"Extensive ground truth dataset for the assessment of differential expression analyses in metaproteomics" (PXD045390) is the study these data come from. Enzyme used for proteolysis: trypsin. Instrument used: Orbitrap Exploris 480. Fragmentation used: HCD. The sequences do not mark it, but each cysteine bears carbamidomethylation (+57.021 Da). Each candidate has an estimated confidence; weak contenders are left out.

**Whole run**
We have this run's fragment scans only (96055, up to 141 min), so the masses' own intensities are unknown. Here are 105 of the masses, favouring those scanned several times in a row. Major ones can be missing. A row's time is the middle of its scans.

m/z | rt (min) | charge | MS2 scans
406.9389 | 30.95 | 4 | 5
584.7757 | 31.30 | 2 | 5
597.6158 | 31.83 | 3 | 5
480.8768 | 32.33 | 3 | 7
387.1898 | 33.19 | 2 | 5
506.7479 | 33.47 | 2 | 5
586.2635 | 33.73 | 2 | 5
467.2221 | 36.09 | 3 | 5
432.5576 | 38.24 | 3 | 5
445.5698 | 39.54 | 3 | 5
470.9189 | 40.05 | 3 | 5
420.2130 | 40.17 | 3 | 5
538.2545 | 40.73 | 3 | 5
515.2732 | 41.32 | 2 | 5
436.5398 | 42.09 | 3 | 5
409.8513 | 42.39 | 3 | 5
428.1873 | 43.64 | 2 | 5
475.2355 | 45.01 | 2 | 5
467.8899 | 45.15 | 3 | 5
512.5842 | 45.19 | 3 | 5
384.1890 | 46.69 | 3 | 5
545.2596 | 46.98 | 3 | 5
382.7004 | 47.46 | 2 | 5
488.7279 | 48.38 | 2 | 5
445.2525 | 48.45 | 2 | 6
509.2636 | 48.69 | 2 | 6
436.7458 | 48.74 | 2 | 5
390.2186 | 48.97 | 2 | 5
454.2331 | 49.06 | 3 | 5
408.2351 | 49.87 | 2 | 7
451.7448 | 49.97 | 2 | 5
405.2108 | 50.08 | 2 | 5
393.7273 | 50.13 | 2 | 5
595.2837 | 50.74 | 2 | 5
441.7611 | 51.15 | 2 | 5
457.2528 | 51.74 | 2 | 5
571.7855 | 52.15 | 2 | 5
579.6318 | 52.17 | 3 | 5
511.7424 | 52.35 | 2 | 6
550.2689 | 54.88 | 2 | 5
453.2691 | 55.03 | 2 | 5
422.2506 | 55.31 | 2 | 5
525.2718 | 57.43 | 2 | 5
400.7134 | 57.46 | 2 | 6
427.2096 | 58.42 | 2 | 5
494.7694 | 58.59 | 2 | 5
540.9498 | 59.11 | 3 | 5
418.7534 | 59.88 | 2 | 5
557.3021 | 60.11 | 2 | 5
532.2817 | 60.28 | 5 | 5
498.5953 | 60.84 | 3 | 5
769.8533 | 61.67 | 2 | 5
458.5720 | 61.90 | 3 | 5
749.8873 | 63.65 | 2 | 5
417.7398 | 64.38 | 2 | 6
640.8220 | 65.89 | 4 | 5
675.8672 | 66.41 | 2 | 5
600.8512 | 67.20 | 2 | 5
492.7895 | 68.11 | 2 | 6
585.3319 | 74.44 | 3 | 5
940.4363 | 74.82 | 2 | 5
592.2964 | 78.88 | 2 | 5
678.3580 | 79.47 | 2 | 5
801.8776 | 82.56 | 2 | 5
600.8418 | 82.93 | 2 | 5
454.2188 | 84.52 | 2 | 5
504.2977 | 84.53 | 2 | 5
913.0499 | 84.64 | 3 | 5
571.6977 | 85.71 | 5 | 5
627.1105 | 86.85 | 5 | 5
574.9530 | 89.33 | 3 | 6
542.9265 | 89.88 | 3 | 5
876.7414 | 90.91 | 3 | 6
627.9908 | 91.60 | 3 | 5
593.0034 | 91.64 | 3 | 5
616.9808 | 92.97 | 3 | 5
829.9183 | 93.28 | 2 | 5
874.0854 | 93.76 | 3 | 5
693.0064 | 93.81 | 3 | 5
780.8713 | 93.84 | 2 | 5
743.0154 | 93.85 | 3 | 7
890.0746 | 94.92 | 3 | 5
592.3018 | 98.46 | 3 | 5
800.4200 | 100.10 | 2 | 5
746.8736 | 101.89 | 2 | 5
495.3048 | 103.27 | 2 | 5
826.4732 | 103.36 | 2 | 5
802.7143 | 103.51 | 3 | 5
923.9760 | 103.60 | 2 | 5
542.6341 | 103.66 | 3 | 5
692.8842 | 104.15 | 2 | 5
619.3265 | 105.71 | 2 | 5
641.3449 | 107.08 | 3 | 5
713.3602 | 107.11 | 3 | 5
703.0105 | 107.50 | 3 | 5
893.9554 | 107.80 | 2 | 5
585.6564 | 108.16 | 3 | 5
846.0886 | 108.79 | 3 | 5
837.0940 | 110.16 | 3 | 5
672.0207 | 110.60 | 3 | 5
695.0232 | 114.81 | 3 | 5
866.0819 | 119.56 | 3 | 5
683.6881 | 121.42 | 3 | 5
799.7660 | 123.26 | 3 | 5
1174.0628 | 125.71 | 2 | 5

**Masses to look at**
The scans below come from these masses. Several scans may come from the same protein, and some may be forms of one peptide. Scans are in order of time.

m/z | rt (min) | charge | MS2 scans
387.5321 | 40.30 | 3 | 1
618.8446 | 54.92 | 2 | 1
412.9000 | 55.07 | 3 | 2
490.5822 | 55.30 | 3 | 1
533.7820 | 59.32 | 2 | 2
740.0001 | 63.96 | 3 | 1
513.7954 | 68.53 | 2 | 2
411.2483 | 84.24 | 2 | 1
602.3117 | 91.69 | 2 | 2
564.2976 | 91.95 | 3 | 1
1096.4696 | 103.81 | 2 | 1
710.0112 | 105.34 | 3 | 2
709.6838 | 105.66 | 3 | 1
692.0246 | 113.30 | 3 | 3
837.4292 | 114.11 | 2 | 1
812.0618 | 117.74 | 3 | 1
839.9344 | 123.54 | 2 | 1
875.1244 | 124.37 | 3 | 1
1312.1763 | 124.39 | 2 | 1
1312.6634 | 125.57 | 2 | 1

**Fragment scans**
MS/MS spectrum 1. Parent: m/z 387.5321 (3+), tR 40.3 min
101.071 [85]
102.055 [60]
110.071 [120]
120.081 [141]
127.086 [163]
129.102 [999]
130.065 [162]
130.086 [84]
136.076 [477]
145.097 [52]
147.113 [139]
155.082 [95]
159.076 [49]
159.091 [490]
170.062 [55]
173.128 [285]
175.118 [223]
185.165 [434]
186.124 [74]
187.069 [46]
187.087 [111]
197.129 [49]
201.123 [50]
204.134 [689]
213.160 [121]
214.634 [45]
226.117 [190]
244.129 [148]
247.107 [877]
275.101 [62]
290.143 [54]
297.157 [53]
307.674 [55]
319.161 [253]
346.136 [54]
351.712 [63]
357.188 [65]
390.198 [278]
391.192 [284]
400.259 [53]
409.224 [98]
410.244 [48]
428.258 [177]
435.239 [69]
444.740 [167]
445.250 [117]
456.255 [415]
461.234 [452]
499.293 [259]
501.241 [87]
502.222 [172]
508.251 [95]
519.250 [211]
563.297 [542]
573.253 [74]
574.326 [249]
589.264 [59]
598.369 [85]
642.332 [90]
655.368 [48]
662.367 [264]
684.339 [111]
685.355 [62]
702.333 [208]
Candidate: AREVWQTDR
P(correct): 95%
Interpreted peaks:
ion	m/z
y1	175.118
y2	290.143
y3	391.192
y4	519.250
b3	357.188
b4	456.255
b5	642.332
y4-H2O	501.241
y4-NH3	502.222
a4	428.258
immonium Q	101.071
immonium E	102.055
immonium W	159.091

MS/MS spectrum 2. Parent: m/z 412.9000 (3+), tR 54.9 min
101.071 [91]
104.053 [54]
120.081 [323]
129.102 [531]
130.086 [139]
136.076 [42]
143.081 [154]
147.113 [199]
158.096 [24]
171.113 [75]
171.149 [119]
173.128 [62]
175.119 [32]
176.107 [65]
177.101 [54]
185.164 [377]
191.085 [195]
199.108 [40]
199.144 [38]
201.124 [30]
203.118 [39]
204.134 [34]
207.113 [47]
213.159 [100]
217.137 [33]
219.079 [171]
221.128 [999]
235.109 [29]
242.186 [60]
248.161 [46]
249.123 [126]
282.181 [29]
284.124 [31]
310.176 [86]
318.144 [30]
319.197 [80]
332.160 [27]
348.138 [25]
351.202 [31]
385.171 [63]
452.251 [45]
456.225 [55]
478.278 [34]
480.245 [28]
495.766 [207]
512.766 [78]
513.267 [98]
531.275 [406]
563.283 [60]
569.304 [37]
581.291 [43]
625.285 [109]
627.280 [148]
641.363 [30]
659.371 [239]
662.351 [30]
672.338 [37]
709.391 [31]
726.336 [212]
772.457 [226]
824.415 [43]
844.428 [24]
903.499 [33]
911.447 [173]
Candidate: IVISDKTEFGK
P(correct): 99%
Interpreted peaks:
ion	m/z
y1	147.113
y2	204.134
y3	351.202
y3²⁺	176.107
y4	480.245
y5	581.291
y6	709.391
y7	824.415
y8	911.447
y8²⁺	456.225
y9²⁺	512.766
b2	213.159
y1-H2O	129.102
y1-NH3	130.086
y5-H2O	563.283
a2	185.164
immonium F	120.081
y9²⁺ M+1	513.267
Probably co-isolated: TFSMIKPDATK/3 at m/z 413.55, with y2 248.161, b2 249.123, y3 319.197, y5 531.275, y6 659.371, y7 772.457, y8 903.499

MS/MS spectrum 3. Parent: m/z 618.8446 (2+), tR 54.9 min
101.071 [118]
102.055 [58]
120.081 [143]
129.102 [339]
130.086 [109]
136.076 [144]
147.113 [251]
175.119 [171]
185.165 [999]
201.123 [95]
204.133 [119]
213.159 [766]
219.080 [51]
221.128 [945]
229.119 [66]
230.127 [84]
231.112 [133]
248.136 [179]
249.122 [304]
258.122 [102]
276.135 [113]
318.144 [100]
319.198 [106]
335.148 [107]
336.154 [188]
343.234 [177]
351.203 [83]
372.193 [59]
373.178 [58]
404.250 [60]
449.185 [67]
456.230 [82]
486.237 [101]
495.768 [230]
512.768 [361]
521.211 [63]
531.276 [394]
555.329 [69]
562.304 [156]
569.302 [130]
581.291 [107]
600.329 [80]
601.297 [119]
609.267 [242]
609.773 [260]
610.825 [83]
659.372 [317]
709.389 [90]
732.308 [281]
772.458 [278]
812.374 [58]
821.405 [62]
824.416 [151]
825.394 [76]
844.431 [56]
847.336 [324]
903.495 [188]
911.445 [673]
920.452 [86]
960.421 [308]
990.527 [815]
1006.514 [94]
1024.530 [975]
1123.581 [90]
The same neutral mass as scan 2, in a different charge state and at about the same time. Shared peaks include that scan's y2, y3, y5, y6, y7, y8, y8²⁺ and y9²⁺.
Candidate: IVISDKTEFGK
P(correct): 99%
Interpreted peaks:
ion	m/z
y1	147.113
y2	204.133
y3	351.203
y5	581.291
y6	709.389
y7	824.416
y8	911.445
y8²⁺	456.230
y9	1024.530
y9²⁺	512.768
y10	1123.581
y10²⁺	562.304
b2	213.159
y1-H2O	129.102
y1-NH3	130.086
y9-H2O	1006.514
a2	185.165
immonium E	102.055
immonium F	120.081
Probably co-isolated: TFSMIKPDATK/2 at m/z 619.83, with b2 249.122, y3 319.198, b3 336.154, y5 531.276, y6 659.372, y7 772.458, y8 903.495, b8 920.452, y9 990.527

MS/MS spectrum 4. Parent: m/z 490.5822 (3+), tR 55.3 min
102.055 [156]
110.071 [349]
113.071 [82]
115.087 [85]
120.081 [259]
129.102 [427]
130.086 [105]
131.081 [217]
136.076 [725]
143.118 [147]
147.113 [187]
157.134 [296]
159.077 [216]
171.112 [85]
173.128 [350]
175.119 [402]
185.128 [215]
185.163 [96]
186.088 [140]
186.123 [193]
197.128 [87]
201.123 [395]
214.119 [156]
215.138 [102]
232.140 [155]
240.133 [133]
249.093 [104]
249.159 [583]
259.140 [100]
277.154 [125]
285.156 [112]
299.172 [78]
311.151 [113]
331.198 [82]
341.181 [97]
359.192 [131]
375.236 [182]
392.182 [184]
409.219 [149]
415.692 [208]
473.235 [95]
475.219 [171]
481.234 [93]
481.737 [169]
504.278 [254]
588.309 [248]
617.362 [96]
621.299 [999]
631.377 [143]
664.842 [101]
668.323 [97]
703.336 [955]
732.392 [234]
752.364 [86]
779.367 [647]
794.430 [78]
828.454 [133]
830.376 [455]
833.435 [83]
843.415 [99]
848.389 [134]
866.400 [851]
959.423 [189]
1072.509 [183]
Candidate: IANVIEPHEYER
P(correct): 85%
Interpreted peaks:
ion	m/z
y1	175.119
y6	830.376
y6²⁺	415.692
y7	959.423
y8	1072.509
b2	185.128
b3	299.172
a2	157.134
ANV internal	285.156
immonium E	102.055
immonium H	110.071
immonium Y	136.076

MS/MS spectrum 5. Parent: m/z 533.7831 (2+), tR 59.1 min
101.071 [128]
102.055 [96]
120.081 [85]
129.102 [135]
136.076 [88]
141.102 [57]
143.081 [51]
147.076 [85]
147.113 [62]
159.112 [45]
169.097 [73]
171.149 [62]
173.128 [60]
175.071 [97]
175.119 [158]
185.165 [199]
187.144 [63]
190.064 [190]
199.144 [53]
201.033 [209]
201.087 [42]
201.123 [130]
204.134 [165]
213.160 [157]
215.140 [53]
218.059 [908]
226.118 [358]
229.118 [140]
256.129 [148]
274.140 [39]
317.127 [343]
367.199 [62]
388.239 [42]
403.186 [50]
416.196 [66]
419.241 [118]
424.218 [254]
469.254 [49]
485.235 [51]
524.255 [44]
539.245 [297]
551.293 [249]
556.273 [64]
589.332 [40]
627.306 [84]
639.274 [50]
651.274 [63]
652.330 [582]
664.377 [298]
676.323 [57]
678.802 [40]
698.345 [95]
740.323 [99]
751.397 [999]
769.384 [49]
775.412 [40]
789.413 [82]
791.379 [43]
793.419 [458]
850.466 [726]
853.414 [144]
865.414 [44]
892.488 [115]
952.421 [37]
Candidate: SSVEIYNVR
P(correct): 98%
Interpreted peaks:
ion	m/z
y1	175.119
y4	551.293
y5	664.377
y6	793.419
y7	892.488
b2	175.071
b3	274.140
b4	403.186
y6-H2O	775.412
b3-H2O	256.129
a2	147.076
immonium E	102.055
immonium Y	136.076
Probably co-isolated: GCVVIDGYGK/2 at m/z 534.26, with y1 147.113, y2 204.134, b2 218.059, b3 317.127, y3 367.199, b4 416.196, y4 424.218, y5 539.245, y6 652.330, y7 751.397, y8 850.466

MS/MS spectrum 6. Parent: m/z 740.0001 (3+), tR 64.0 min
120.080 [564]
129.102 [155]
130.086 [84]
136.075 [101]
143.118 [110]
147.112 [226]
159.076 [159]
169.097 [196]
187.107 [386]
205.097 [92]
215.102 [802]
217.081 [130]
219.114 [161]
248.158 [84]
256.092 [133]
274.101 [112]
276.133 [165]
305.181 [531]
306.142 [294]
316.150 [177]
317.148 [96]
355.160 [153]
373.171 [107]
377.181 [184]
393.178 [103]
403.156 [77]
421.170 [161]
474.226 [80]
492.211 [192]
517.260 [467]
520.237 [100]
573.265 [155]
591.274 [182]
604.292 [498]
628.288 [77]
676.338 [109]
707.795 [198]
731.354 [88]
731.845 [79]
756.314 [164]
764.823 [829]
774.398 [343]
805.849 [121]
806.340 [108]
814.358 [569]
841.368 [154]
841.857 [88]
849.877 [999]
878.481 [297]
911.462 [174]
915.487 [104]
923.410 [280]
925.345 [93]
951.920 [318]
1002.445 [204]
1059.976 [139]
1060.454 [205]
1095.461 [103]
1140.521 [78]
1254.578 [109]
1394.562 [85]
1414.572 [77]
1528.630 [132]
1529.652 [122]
Candidate: VDTGFAVNCNNDHGISPDGTK
P(correct): 99%
Interpreted peaks:
ion	m/z
y1	147.112
y2	248.158
y3	305.181
y5	517.260
y6	604.292
y8	774.398
y9	911.462
y11	1140.521
y12	1254.578
y14	1528.630
y14²⁺	764.823
y15²⁺	814.358
y16²⁺	849.877
y17²⁺	923.410
y18²⁺	951.920
y19²⁺	1002.445
b2	215.102
b3	316.150
b4	373.171
b5	520.237
b6	591.274
y1-H2O	129.102
y1-NH3	130.086
y14-NH3²⁺	756.314
y15-NH3²⁺	805.849
y16-NH3²⁺	841.368
b4-H2O	355.160
b6-H2O	573.265
b10-H2O	1060.454
a2	187.107
TG internal	159.076
GF internal	205.097
DT internal	217.081
FA internal	219.114
DTG-H2O internal	256.092
DTG internal	274.101
GFA internal	276.133
TGF internal	306.142
TGFA internal	377.181
DTGF internal	421.170
immonium F	120.080

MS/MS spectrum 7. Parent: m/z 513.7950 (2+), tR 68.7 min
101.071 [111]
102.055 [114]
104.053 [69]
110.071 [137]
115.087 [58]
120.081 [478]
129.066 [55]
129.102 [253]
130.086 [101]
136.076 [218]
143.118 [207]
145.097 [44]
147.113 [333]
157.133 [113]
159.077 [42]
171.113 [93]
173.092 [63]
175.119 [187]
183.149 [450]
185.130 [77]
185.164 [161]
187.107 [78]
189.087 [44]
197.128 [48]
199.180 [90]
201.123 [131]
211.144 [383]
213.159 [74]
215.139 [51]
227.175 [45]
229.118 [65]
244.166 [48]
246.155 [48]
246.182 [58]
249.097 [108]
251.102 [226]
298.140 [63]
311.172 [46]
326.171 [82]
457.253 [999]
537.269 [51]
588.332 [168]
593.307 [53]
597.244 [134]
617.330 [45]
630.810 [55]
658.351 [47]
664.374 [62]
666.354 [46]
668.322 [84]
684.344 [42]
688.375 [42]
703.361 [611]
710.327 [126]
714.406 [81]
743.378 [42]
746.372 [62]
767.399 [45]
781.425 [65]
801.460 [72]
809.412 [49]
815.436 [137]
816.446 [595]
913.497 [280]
Candidate: LPLDGGEVVK
P(correct): 99%
Interpreted peaks:
ion	m/z
y1	147.113
y2	246.182
y6	588.332
y7	703.361
y8	816.446
y9	913.497
y9²⁺	457.253
b2	211.144
y1-H2O	129.102
y1-NH3	130.086
a2	183.149
LD-CO internal	201.123
LD internal	229.118
PLD internal	326.171
immonium E	102.055

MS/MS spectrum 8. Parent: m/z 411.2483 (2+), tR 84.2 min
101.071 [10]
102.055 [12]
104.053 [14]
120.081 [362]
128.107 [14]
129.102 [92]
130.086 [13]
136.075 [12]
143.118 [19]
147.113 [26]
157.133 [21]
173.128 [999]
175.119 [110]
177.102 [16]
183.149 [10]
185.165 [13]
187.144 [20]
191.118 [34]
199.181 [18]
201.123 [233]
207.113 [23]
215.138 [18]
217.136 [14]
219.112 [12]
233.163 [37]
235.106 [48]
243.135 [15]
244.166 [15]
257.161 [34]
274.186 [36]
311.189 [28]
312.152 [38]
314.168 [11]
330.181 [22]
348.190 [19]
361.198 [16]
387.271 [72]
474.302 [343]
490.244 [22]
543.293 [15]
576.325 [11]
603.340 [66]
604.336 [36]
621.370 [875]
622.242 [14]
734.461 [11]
Candidate: SLFSIVR
P(correct): 99%
Interpreted peaks:
ion	m/z
y1	175.119
y2	274.186
y3	387.271
y4	474.302
y5	621.370
y5²⁺	311.189
y6	734.461
b2	201.123
b3	348.190
y2-NH3	257.161
b3-H2O	330.181
a2	173.128
FS-CO internal	207.113
FS internal	235.106
immonium F	120.081

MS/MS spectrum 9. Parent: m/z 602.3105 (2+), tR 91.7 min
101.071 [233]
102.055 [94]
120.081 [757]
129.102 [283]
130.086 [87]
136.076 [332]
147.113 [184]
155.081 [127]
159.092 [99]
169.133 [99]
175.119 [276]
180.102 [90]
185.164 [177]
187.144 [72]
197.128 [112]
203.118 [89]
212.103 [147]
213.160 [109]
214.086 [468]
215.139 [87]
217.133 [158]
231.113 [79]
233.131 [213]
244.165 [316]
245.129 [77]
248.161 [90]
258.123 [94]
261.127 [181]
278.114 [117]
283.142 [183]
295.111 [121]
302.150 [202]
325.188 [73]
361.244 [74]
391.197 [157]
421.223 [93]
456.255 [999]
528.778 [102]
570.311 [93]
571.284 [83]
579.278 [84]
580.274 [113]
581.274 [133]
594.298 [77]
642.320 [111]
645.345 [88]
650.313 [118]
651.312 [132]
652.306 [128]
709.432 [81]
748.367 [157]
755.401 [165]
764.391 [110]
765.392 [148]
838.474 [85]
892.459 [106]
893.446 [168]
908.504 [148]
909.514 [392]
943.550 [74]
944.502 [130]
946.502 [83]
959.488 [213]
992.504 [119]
Candidate: FPGFLADPPSR
P(correct): 99%
Interpreted peaks:
ion	m/z
y1	175.119
y4	456.255
y5	571.284
y6	642.320
y7	755.401
y9	959.488
y10²⁺	528.778
b2	245.129
b3	302.150
b7	748.367
a2	217.133
immonium F	120.081

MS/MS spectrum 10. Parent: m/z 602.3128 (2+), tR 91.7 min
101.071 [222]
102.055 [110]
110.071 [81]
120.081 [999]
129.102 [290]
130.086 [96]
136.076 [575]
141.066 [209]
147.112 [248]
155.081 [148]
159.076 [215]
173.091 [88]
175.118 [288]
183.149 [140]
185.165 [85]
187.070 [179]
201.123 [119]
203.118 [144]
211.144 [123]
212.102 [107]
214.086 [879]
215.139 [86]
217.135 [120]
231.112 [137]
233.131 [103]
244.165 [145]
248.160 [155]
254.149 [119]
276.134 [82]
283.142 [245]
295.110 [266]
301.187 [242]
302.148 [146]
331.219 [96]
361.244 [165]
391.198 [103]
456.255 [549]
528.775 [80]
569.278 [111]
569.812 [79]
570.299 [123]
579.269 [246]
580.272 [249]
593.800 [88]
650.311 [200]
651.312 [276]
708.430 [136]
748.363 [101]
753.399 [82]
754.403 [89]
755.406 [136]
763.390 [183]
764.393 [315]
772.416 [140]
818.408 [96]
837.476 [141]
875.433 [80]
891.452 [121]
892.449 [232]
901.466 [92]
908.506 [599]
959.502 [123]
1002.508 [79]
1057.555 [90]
The same precursor as scan 9 and at about the same time. Shared peaks include scan 9's b3, b7, y1, y4, y7, y9 and y10²⁺.
Candidate: FPGFLADPPSR
P(correct): 90%
Next best: FM[+15.9949]AEAYILTK at M+1 (confidence 5%)
Different peptides fit this precursor.
Interpreted peaks, assuming the first:
ion	m/z
y1	175.118
y4	456.255
y7	755.406
y9	959.502
y10²⁺	528.775
b3	302.148
b7	748.363
a2	217.135
prec-NH3²⁺	593.800
immonium F	120.081

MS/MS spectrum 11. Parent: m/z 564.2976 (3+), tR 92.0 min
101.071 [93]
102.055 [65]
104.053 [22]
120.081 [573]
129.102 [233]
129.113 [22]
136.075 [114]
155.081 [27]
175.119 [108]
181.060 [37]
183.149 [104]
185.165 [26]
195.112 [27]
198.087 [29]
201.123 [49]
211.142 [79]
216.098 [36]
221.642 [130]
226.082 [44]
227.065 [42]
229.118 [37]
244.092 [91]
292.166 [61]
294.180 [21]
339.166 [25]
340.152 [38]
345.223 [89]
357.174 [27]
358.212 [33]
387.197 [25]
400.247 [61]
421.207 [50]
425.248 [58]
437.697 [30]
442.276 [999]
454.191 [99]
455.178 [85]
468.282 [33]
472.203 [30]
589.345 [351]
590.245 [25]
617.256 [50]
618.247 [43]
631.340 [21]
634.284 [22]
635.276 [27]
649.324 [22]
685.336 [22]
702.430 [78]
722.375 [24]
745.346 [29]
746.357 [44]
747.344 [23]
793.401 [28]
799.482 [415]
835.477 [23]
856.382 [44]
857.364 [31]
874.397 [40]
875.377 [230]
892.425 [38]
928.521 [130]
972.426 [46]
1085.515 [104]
Candidate: QDLDYKEPLFPGIR
P(correct): 99%
Interpreted peaks:
ion	m/z
y1	175.119
y3	345.223
y4	442.276
y4²⁺	221.642
y5	589.345
y6	702.430
y7	799.482
y7²⁺	400.247
y8	928.521
b2	244.092
b3	357.174
b4	472.203
y4-NH3	425.248
b2-H2O	226.082
b2-NH3	227.065
b3-H2O	339.166
b3-NH3	340.152
b4-H2O	454.191
b4-NH3	455.178
b5-H2O	617.256
b6-H2O	745.346
b7-H2O	874.397
b7-NH3	875.377
b7-H2O²⁺	437.697
b8-NH3	972.426
b9-NH3	1085.515
a1	101.071
a2	216.098
PG internal	155.081
PL-CO internal	183.149
DL-CO internal	201.123
PL internal	211.142
DL internal	229.118
YK internal	292.166
PLF internal	358.212
YKE internal	421.207
KEPL internal	468.282
immonium E	102.055
immonium F	120.081
immonium R	129.113
immonium Y	136.075

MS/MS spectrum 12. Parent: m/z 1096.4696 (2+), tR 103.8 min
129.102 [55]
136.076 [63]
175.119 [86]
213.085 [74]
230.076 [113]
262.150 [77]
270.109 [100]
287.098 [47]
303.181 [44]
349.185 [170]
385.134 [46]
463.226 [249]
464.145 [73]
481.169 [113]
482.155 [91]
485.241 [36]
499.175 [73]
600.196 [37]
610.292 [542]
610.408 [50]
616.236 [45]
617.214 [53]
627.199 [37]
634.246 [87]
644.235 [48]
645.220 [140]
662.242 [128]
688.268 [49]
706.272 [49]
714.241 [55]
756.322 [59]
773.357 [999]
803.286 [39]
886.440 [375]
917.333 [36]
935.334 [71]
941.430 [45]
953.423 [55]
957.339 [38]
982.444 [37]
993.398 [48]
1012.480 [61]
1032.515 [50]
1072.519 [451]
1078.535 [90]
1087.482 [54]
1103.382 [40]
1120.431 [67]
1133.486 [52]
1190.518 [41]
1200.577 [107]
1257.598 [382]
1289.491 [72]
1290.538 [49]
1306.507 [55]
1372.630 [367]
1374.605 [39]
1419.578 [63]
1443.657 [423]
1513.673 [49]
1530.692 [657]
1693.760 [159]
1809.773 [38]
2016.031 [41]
Candidate: NDGPDYSADGQWIYFNSSR
P(correct): 99%
Interpreted peaks:
ion	m/z
y1	175.119
y2	262.150
y3	349.185
y4	463.226
y5	610.292
y6	773.357
y7	886.440
y8	1072.519
y9	1200.577
y10	1257.598
y11	1372.630
y12	1443.657
y13	1530.692
y14	1693.760
y16²⁺	953.423
b2	230.076
b3	287.098
b5	499.175
b6	662.242
b9	935.334
b12	1306.507
b13	1419.578
y6-NH3	756.322
y13-NH3	1513.673
b5-H2O	481.169
b5-NH3	482.155
b6-H2O	644.235
b6-NH3	645.220
b8-NH3	803.286
b9-H2O	917.333
b11-NH3	1103.382
a6	634.246
PD internal	213.085
DGP internal	270.109
DGPD internal	385.134
immonium Y	136.076

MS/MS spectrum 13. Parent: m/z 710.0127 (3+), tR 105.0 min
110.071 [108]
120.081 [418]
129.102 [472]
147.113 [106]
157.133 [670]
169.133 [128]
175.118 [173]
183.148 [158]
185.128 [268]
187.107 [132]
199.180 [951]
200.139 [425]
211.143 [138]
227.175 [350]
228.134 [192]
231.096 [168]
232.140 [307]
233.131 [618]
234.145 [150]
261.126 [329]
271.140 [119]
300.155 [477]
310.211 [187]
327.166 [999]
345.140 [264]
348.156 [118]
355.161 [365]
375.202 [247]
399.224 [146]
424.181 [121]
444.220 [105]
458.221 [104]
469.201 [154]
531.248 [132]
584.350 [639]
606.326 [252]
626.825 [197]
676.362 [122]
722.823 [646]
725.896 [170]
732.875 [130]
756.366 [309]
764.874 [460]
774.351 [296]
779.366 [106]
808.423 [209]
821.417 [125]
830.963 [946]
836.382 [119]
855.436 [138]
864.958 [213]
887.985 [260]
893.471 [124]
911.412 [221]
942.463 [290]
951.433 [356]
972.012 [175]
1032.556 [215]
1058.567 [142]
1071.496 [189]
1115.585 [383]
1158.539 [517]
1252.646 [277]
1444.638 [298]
Candidate: LITENLPSYWHGWSPDGR
P(correct): 99%
Interpreted peaks:
ion	m/z
y1	175.118
y2	232.140
y4	444.220
y5	531.248
y7	774.351
y8	911.412
y12	1444.638
y12²⁺	722.823
y13²⁺	779.366
y14²⁺	836.382
y16²⁺	951.433
b2	227.175
b3-H2O	310.211
a2	199.180
TEN internal	345.140
ITEN internal	458.221
immonium H	110.071
Probably co-isolated: M[+15.9949]LSESVFDAFTR/2 at m/z 709.84, with b2 261.126, b3 348.156, y6 756.366, y7 855.436, y8 942.463, y10 1158.539

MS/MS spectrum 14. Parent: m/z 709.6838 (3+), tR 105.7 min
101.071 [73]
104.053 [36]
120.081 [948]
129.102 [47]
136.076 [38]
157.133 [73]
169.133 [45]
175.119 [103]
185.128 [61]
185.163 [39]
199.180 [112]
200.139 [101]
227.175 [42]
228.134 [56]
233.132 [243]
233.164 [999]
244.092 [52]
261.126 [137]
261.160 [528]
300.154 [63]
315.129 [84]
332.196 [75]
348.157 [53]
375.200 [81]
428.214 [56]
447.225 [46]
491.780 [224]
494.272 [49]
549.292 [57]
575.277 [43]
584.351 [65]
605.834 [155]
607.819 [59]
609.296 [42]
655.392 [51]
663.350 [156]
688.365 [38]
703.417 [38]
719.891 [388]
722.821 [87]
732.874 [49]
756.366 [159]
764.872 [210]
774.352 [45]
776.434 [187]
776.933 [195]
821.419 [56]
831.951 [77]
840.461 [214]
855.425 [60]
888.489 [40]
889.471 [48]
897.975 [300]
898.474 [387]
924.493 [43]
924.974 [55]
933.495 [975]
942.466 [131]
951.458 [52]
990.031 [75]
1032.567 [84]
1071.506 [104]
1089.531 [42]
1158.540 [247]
Candidate: LITQNLPSYWHGWSPDGR
P(correct): 60%
Interpreted peaks:
ion	m/z
y1	175.119
y7	774.352
y12²⁺	722.821
b2	227.175
a2	199.180
immonium Q	101.071
immonium Y	136.076
Probably co-isolated: M[+15.9949]LSESVFDAFTR/2 at m/z 709.83, with b2 261.126, b3 348.157, y4 494.272, y5 609.296, y6 756.366, y8 942.466, y9 1071.506, y10 1158.540

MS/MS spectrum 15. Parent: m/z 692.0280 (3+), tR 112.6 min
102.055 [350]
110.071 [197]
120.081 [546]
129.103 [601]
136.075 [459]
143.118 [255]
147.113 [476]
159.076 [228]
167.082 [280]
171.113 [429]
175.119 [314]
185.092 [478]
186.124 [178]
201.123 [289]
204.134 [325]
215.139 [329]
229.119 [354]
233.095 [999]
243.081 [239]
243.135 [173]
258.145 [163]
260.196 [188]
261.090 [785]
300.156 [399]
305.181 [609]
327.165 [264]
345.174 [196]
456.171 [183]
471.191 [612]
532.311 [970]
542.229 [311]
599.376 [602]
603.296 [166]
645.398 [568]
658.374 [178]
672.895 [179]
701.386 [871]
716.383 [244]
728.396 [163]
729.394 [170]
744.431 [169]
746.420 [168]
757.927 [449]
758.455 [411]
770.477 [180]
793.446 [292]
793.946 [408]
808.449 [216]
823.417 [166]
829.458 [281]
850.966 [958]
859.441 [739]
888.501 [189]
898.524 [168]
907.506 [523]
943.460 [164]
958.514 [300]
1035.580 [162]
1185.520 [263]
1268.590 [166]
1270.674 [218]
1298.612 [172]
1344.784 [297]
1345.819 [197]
Candidate: EMIDAISGRDDLLIGAVTGK
P(correct): 90%
Interpreted peaks:
ion	m/z
y1	147.113
y2	204.134
y3	305.181
y6	532.311
y7	645.398
y14²⁺	701.386
y15²⁺	757.927
y16²⁺	793.446
y17²⁺	850.966
y18²⁺	907.506
b2	261.090
y1-H2O	129.103
y2-H2O	186.124
y6-NH3²⁺	258.145
b2-H2O	243.081
b4-H2O	471.191
b5-H2O	542.229
b11-H2O	1185.520
b12-H2O	1298.612
a1	102.055
a2	233.095
TG internal	159.076
IS internal	201.123
ID internal	229.119
IDA internal	300.156
y16²⁺ M+1	793.946
Probably co-isolated: IGSSLEAAPLVHIADPELLK/3 at m/z 691.73, with b2 171.113, y2 260.196, b4 345.174, y5 599.376, y8 898.524, y9 1035.580, y12 1344.784

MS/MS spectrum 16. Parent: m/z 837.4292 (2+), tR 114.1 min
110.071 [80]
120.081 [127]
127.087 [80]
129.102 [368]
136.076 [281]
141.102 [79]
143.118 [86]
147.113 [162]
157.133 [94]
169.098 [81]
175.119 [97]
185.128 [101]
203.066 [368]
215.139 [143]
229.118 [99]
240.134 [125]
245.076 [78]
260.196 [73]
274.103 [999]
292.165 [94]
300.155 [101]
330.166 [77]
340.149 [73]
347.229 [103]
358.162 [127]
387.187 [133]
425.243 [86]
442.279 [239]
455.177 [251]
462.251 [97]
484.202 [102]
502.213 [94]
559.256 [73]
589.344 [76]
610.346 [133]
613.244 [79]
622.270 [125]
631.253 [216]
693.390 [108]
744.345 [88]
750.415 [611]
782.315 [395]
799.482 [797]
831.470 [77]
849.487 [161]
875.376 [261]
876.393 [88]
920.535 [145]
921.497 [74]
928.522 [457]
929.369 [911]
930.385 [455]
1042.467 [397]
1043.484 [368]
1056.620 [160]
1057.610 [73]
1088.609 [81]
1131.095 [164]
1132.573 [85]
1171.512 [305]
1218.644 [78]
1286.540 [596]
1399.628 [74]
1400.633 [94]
Compared with scan 11, this peptide measures about 17.03 Da lighter. The peaks in common include scan 11's y1, y4, y5, y7 and y8. Moved by the same mass: that scan's b3 to 340.149, b4 to 455.177.
Candidate: [-17.0265]-QDLDYKEPLFPGIR
P(correct): 99%
Interpreted peaks:
ion	m/z
y1	175.119
y4	442.279
y5	589.344
y7	799.482
y8	928.522
y9	1056.620
y10²⁺	610.346
b3	340.149
b4	455.177
b7	875.376
immonium F	120.081
immonium Y	136.076
Probably co-isolated: SDALDEIFCCDSLK/2 at m/z 836.86, with y1 147.113, b2 203.066, y2 260.196, b3 274.103, y3 347.229, b4 387.187, b5 502.213, b6 631.253, b7 744.345, y6 782.315, y8 1042.467, y9 1171.512, y10 1286.540, y11 1399.628

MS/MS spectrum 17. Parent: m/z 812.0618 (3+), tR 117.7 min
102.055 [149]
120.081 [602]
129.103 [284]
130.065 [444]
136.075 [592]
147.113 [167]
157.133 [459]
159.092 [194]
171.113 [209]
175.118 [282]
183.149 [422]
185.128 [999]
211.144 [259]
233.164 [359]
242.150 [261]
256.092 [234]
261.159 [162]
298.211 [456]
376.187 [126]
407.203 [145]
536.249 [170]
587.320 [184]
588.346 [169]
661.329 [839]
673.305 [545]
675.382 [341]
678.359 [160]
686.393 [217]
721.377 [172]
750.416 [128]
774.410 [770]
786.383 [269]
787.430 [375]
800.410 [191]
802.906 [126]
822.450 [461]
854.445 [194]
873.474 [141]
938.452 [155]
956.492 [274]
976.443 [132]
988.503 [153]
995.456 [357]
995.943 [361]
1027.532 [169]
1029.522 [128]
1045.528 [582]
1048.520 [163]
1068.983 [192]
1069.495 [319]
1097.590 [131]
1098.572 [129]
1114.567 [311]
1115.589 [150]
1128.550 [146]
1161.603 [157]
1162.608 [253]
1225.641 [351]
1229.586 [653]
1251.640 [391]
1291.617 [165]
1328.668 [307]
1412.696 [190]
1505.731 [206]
Candidate: LALFDCDGTLVDSAGLIHETMR
P(correct): 99%
Interpreted peaks:
ion	m/z
y1	175.118
y3	407.203
y4	536.249
y5	673.305
y6	786.383
y8	956.492
y9	1027.532
y10	1114.567
y11	1229.586
y12	1328.668
y13²⁺	721.377
y15²⁺	800.410
y18²⁺	995.456
y19²⁺	1068.983
b2	185.128
b3	298.211
a2	157.133
AGL internal	242.150
LFD internal	376.187
immonium E	102.055
immonium F	120.081

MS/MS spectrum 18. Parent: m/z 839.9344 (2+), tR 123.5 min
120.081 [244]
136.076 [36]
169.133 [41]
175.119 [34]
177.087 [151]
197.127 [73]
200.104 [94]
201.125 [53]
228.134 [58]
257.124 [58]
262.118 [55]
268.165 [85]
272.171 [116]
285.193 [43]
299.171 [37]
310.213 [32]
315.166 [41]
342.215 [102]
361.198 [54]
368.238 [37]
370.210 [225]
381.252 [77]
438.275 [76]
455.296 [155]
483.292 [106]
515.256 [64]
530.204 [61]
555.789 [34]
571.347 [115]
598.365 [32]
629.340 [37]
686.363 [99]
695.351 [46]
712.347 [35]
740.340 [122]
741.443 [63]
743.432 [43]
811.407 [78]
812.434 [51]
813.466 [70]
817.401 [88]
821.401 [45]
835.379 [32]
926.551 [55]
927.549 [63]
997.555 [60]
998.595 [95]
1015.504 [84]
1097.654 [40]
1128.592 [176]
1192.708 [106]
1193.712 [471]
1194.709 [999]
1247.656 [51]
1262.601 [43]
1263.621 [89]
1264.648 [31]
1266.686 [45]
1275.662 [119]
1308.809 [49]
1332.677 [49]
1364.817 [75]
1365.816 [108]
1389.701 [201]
Candidate: none found

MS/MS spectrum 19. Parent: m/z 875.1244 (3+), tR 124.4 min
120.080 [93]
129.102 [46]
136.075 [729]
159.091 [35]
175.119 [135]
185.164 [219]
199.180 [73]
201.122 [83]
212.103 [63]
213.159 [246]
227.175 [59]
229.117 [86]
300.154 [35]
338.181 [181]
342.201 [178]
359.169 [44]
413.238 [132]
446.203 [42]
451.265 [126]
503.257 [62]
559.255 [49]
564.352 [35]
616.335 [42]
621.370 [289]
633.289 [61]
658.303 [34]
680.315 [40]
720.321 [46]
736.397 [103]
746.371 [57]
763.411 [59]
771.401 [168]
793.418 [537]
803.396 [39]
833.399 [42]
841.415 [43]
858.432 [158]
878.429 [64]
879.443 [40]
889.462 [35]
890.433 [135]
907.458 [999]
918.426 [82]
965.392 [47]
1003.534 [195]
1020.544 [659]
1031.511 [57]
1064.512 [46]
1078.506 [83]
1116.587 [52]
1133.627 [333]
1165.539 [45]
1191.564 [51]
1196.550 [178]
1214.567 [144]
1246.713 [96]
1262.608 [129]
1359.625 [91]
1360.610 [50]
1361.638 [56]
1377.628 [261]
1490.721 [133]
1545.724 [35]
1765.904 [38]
Candidate: LVEAPNFSPDGSYLLLNGDGLLYR
P(correct): 90%
Interpreted peaks:
ion	m/z
y1	175.119
y2	338.181
y3	451.265
y4	564.352
y5	621.370
y6	736.397
y7	793.418
y8	907.458
y9	1020.544
y10	1133.627
y11	1246.713
y16	1765.904
b2	213.159
b3	342.201
b4	413.238
b7	771.401
b8	858.432
b12	1214.567
b13	1377.628
b14	1490.721
y8-NH3	890.433
b12-H2O	1196.550
b13-H2O	1359.625
b13-NH3	1360.610
a2	185.164
LL-CO internal	199.180
PN internal	212.103
LL internal	227.175
VEA internal	300.154
PNF internal	359.169
PNFS internal	446.203
immonium F	120.080
immonium Y	136.075
Probably co-isolated: DLFDAAGLKM[+15.9949]PDAPTWDFIADAAR/3 at m/z 875.09, with b2 229.117, y5 503.257, y6 616.335, b6 633.289, y7 763.411, b8 803.396, y8 878.429, y9 1064.512, y11 1262.608, b13 1361.638, y14 1545.724

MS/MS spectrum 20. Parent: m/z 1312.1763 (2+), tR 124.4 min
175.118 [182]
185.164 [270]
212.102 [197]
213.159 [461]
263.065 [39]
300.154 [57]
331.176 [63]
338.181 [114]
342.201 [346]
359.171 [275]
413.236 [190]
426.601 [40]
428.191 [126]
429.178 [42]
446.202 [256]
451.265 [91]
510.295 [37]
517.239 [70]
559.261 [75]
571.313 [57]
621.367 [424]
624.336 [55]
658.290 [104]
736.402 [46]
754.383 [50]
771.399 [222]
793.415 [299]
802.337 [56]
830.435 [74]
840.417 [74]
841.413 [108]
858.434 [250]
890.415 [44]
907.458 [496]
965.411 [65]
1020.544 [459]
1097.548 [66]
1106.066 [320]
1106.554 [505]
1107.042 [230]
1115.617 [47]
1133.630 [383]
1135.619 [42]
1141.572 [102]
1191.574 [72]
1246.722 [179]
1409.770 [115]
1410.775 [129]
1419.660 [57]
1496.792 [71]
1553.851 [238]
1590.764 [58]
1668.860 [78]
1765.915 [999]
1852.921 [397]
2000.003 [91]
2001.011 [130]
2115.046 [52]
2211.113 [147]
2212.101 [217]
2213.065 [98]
Same neutral mass as scan 19, in a different charge state and at about the same time. Recurring here: scan 19's y5, y6, y7, y8, y9, y10, y11 and y16.
Candidate: LVEAPNFSPDGSYLLLNGDGLLYR
P(correct): 99%
Interpreted peaks:
ion	m/z
y1	175.118
y2	338.181
y3	451.265
y5	621.367
y6	736.402
y7	793.415
y8	907.458
y9	1020.544
y10	1133.630
y11	1246.722
y12	1409.770
y13	1496.792
y14	1553.851
y15	1668.860
y16	1765.915
y17	1852.921
y18	2000.003
y20	2211.113
y20²⁺	1106.066
y21²⁺	1141.572
b2	213.159
b3	342.201
b4	413.236
b5	510.295
b6	624.336
b7	771.399
b8	858.434
y10-H2O	1115.617
y20-NH3²⁺	1097.548
b7-NH3	754.383
b8-H2O	840.417
b8-NH3	841.413
a2	185.164
a8	830.435
PN internal	212.102
VEA internal	300.154
PNF internal	359.171
PNFS internal	446.202
y12 M+1	1410.775
y18 M+1	2001.011
y20 M+1	2212.101

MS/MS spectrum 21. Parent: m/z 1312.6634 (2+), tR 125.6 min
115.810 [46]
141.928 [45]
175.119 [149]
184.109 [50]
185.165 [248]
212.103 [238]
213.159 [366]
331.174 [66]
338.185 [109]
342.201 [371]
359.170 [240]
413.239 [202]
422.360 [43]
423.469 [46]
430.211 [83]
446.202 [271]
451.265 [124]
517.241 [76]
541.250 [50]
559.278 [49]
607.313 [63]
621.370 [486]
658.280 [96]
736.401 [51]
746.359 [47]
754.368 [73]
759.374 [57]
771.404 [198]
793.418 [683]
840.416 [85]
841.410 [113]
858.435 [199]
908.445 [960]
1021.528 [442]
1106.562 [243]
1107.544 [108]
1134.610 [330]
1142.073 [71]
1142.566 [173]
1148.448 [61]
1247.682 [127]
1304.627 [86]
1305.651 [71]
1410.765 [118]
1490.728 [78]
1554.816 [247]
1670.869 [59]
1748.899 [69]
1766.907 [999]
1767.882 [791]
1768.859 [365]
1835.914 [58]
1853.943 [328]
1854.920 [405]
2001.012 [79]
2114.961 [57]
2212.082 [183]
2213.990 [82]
Compared with scan 19, this peptide measures about 0.96 Da heavier. Recurring here: scan 19's b8, b14, y1, y2, y3, y5, y6 and y7. Moved by the same mass: that scan's y9 to 1021.528, y10 to 1134.610, y11 to 1247.682.
Candidate: LVEAPNFSPDGSYLLLN[+0.9840]GDGLLYR
P(correct): 99%
Interpreted peaks:
ion	m/z
y1	175.119
y2	338.185
y3	451.265
y5	621.370
y6	736.401
y7	793.418
y8	908.445
y9	1021.528
y10	1134.610
y11	1247.682
y12	1410.765
y14	1554.816
y16	1766.907
y17	1853.943
y18	2001.012
y20	2212.082
y20²⁺	1106.562
y21²⁺	1142.073
b2	213.159
b3	342.201
b4	413.239
b7	771.404
b8	858.435
b14	1490.728
y16-H2O	1748.899
y17-H2O	1835.914
b6-NH3	607.313
b7-NH3	754.368
b8-H2O	840.416
b8-NH3	841.410
a2	185.165
PN-CO internal	184.109
PN internal	212.103
PNF internal	359.170
APNF internal	430.211
PNFS internal	446.202
PNFSPD internal	658.280
y21²⁺ M+1	1142.566

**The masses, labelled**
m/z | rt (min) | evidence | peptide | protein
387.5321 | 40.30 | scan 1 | AREVWQTDR | TolB-like protein (Q1MFU7)
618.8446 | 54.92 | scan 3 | IVISDKTEFGK | TolB-like protein (Q1MFU7)
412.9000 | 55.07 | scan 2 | IVISDKTEFGK | TolB-like protein (Q1MFU7)
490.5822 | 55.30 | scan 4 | IANVIEPHEYER | UDP-glucose 4-epimerase (Q1M4Z8)
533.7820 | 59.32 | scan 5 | SSVEIYNVR | TolB-like protein (Q1MFU7)
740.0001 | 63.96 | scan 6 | VDTGFAVNCNNDHGISPDGTK | TolB-like protein (Q1MFU7)
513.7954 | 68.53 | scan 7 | LPLDGGEVVK | TolB-like protein (Q1MFU7)
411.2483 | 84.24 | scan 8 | SLFSIVR | Hydrolase protein (Q1MG69)
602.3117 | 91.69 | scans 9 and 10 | FPGFLADPPSR | UDP-glucose 4-epimerase (Q1M4Z8)
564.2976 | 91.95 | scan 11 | QDLDYKEPLFPGIR | Hydrolase protein (Q1MG69)
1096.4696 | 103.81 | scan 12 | NDGPDYSADGQWIYFNSSR | TolB-like protein (Q1MFU7)
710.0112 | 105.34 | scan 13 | LITENLPSYWHGWSPDGR | TolB-like protein (Q1MFU7)
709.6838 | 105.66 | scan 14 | LITQNLPSYWHGWSPDGR (uncertain) | a variant or close relative of TolB-like protein (Q1MFU7), if the peptide is right
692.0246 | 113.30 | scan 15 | EMIDAISGRDDLLIGAVTGK | Hydrolase protein (Q1MG69)
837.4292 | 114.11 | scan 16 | [-17.0265]-QDLDYKEPLFPGIR | Hydrolase protein (Q1MG69)
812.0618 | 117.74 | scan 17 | LALFDCDGTLVDSAGLIHETMR | Hydrolase protein (Q1MG69)
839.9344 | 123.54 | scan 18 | unlabelled | -
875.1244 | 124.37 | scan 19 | LVEAPNFSPDGSYLLLNGDGLLYR | TolB-like protein (Q1MFU7)
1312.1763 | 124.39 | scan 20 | LVEAPNFSPDGSYLLLNGDGLLYR | TolB-like protein (Q1MFU7)
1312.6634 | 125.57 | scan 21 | LVEAPNFSPDGSYLLLN[+0.9840]GDGLLYR | TolB-like protein (Q1MFU7)

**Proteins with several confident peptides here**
- Scans 1, 2, 3, 5, 6, 7, 12, 13, 19, 20 and 21: 8 peptides of TolB-like protein (RL2687, Q1MFU7, Rhizobium johnstonii). These scans cover residues 3-11, 15-89, 104-121 and 155-173 of its 275 residues. Scan 14 may belong here too.
- Scans 4, 9 and 10: 2 peptides of UDP-glucose 4-epimerase (pRL120105, Q1M4Z8, Rhizobium johnstonii). These scans cover residues 184-206 of its 298 residues.
- Scans 8, 11, 15, 16 and 17: 4 peptides of Hydrolase protein (RL2566, Q1MG69, Rhizobium johnstonii). These scans cover residues 3-24 and 74-114 of its 217 residues.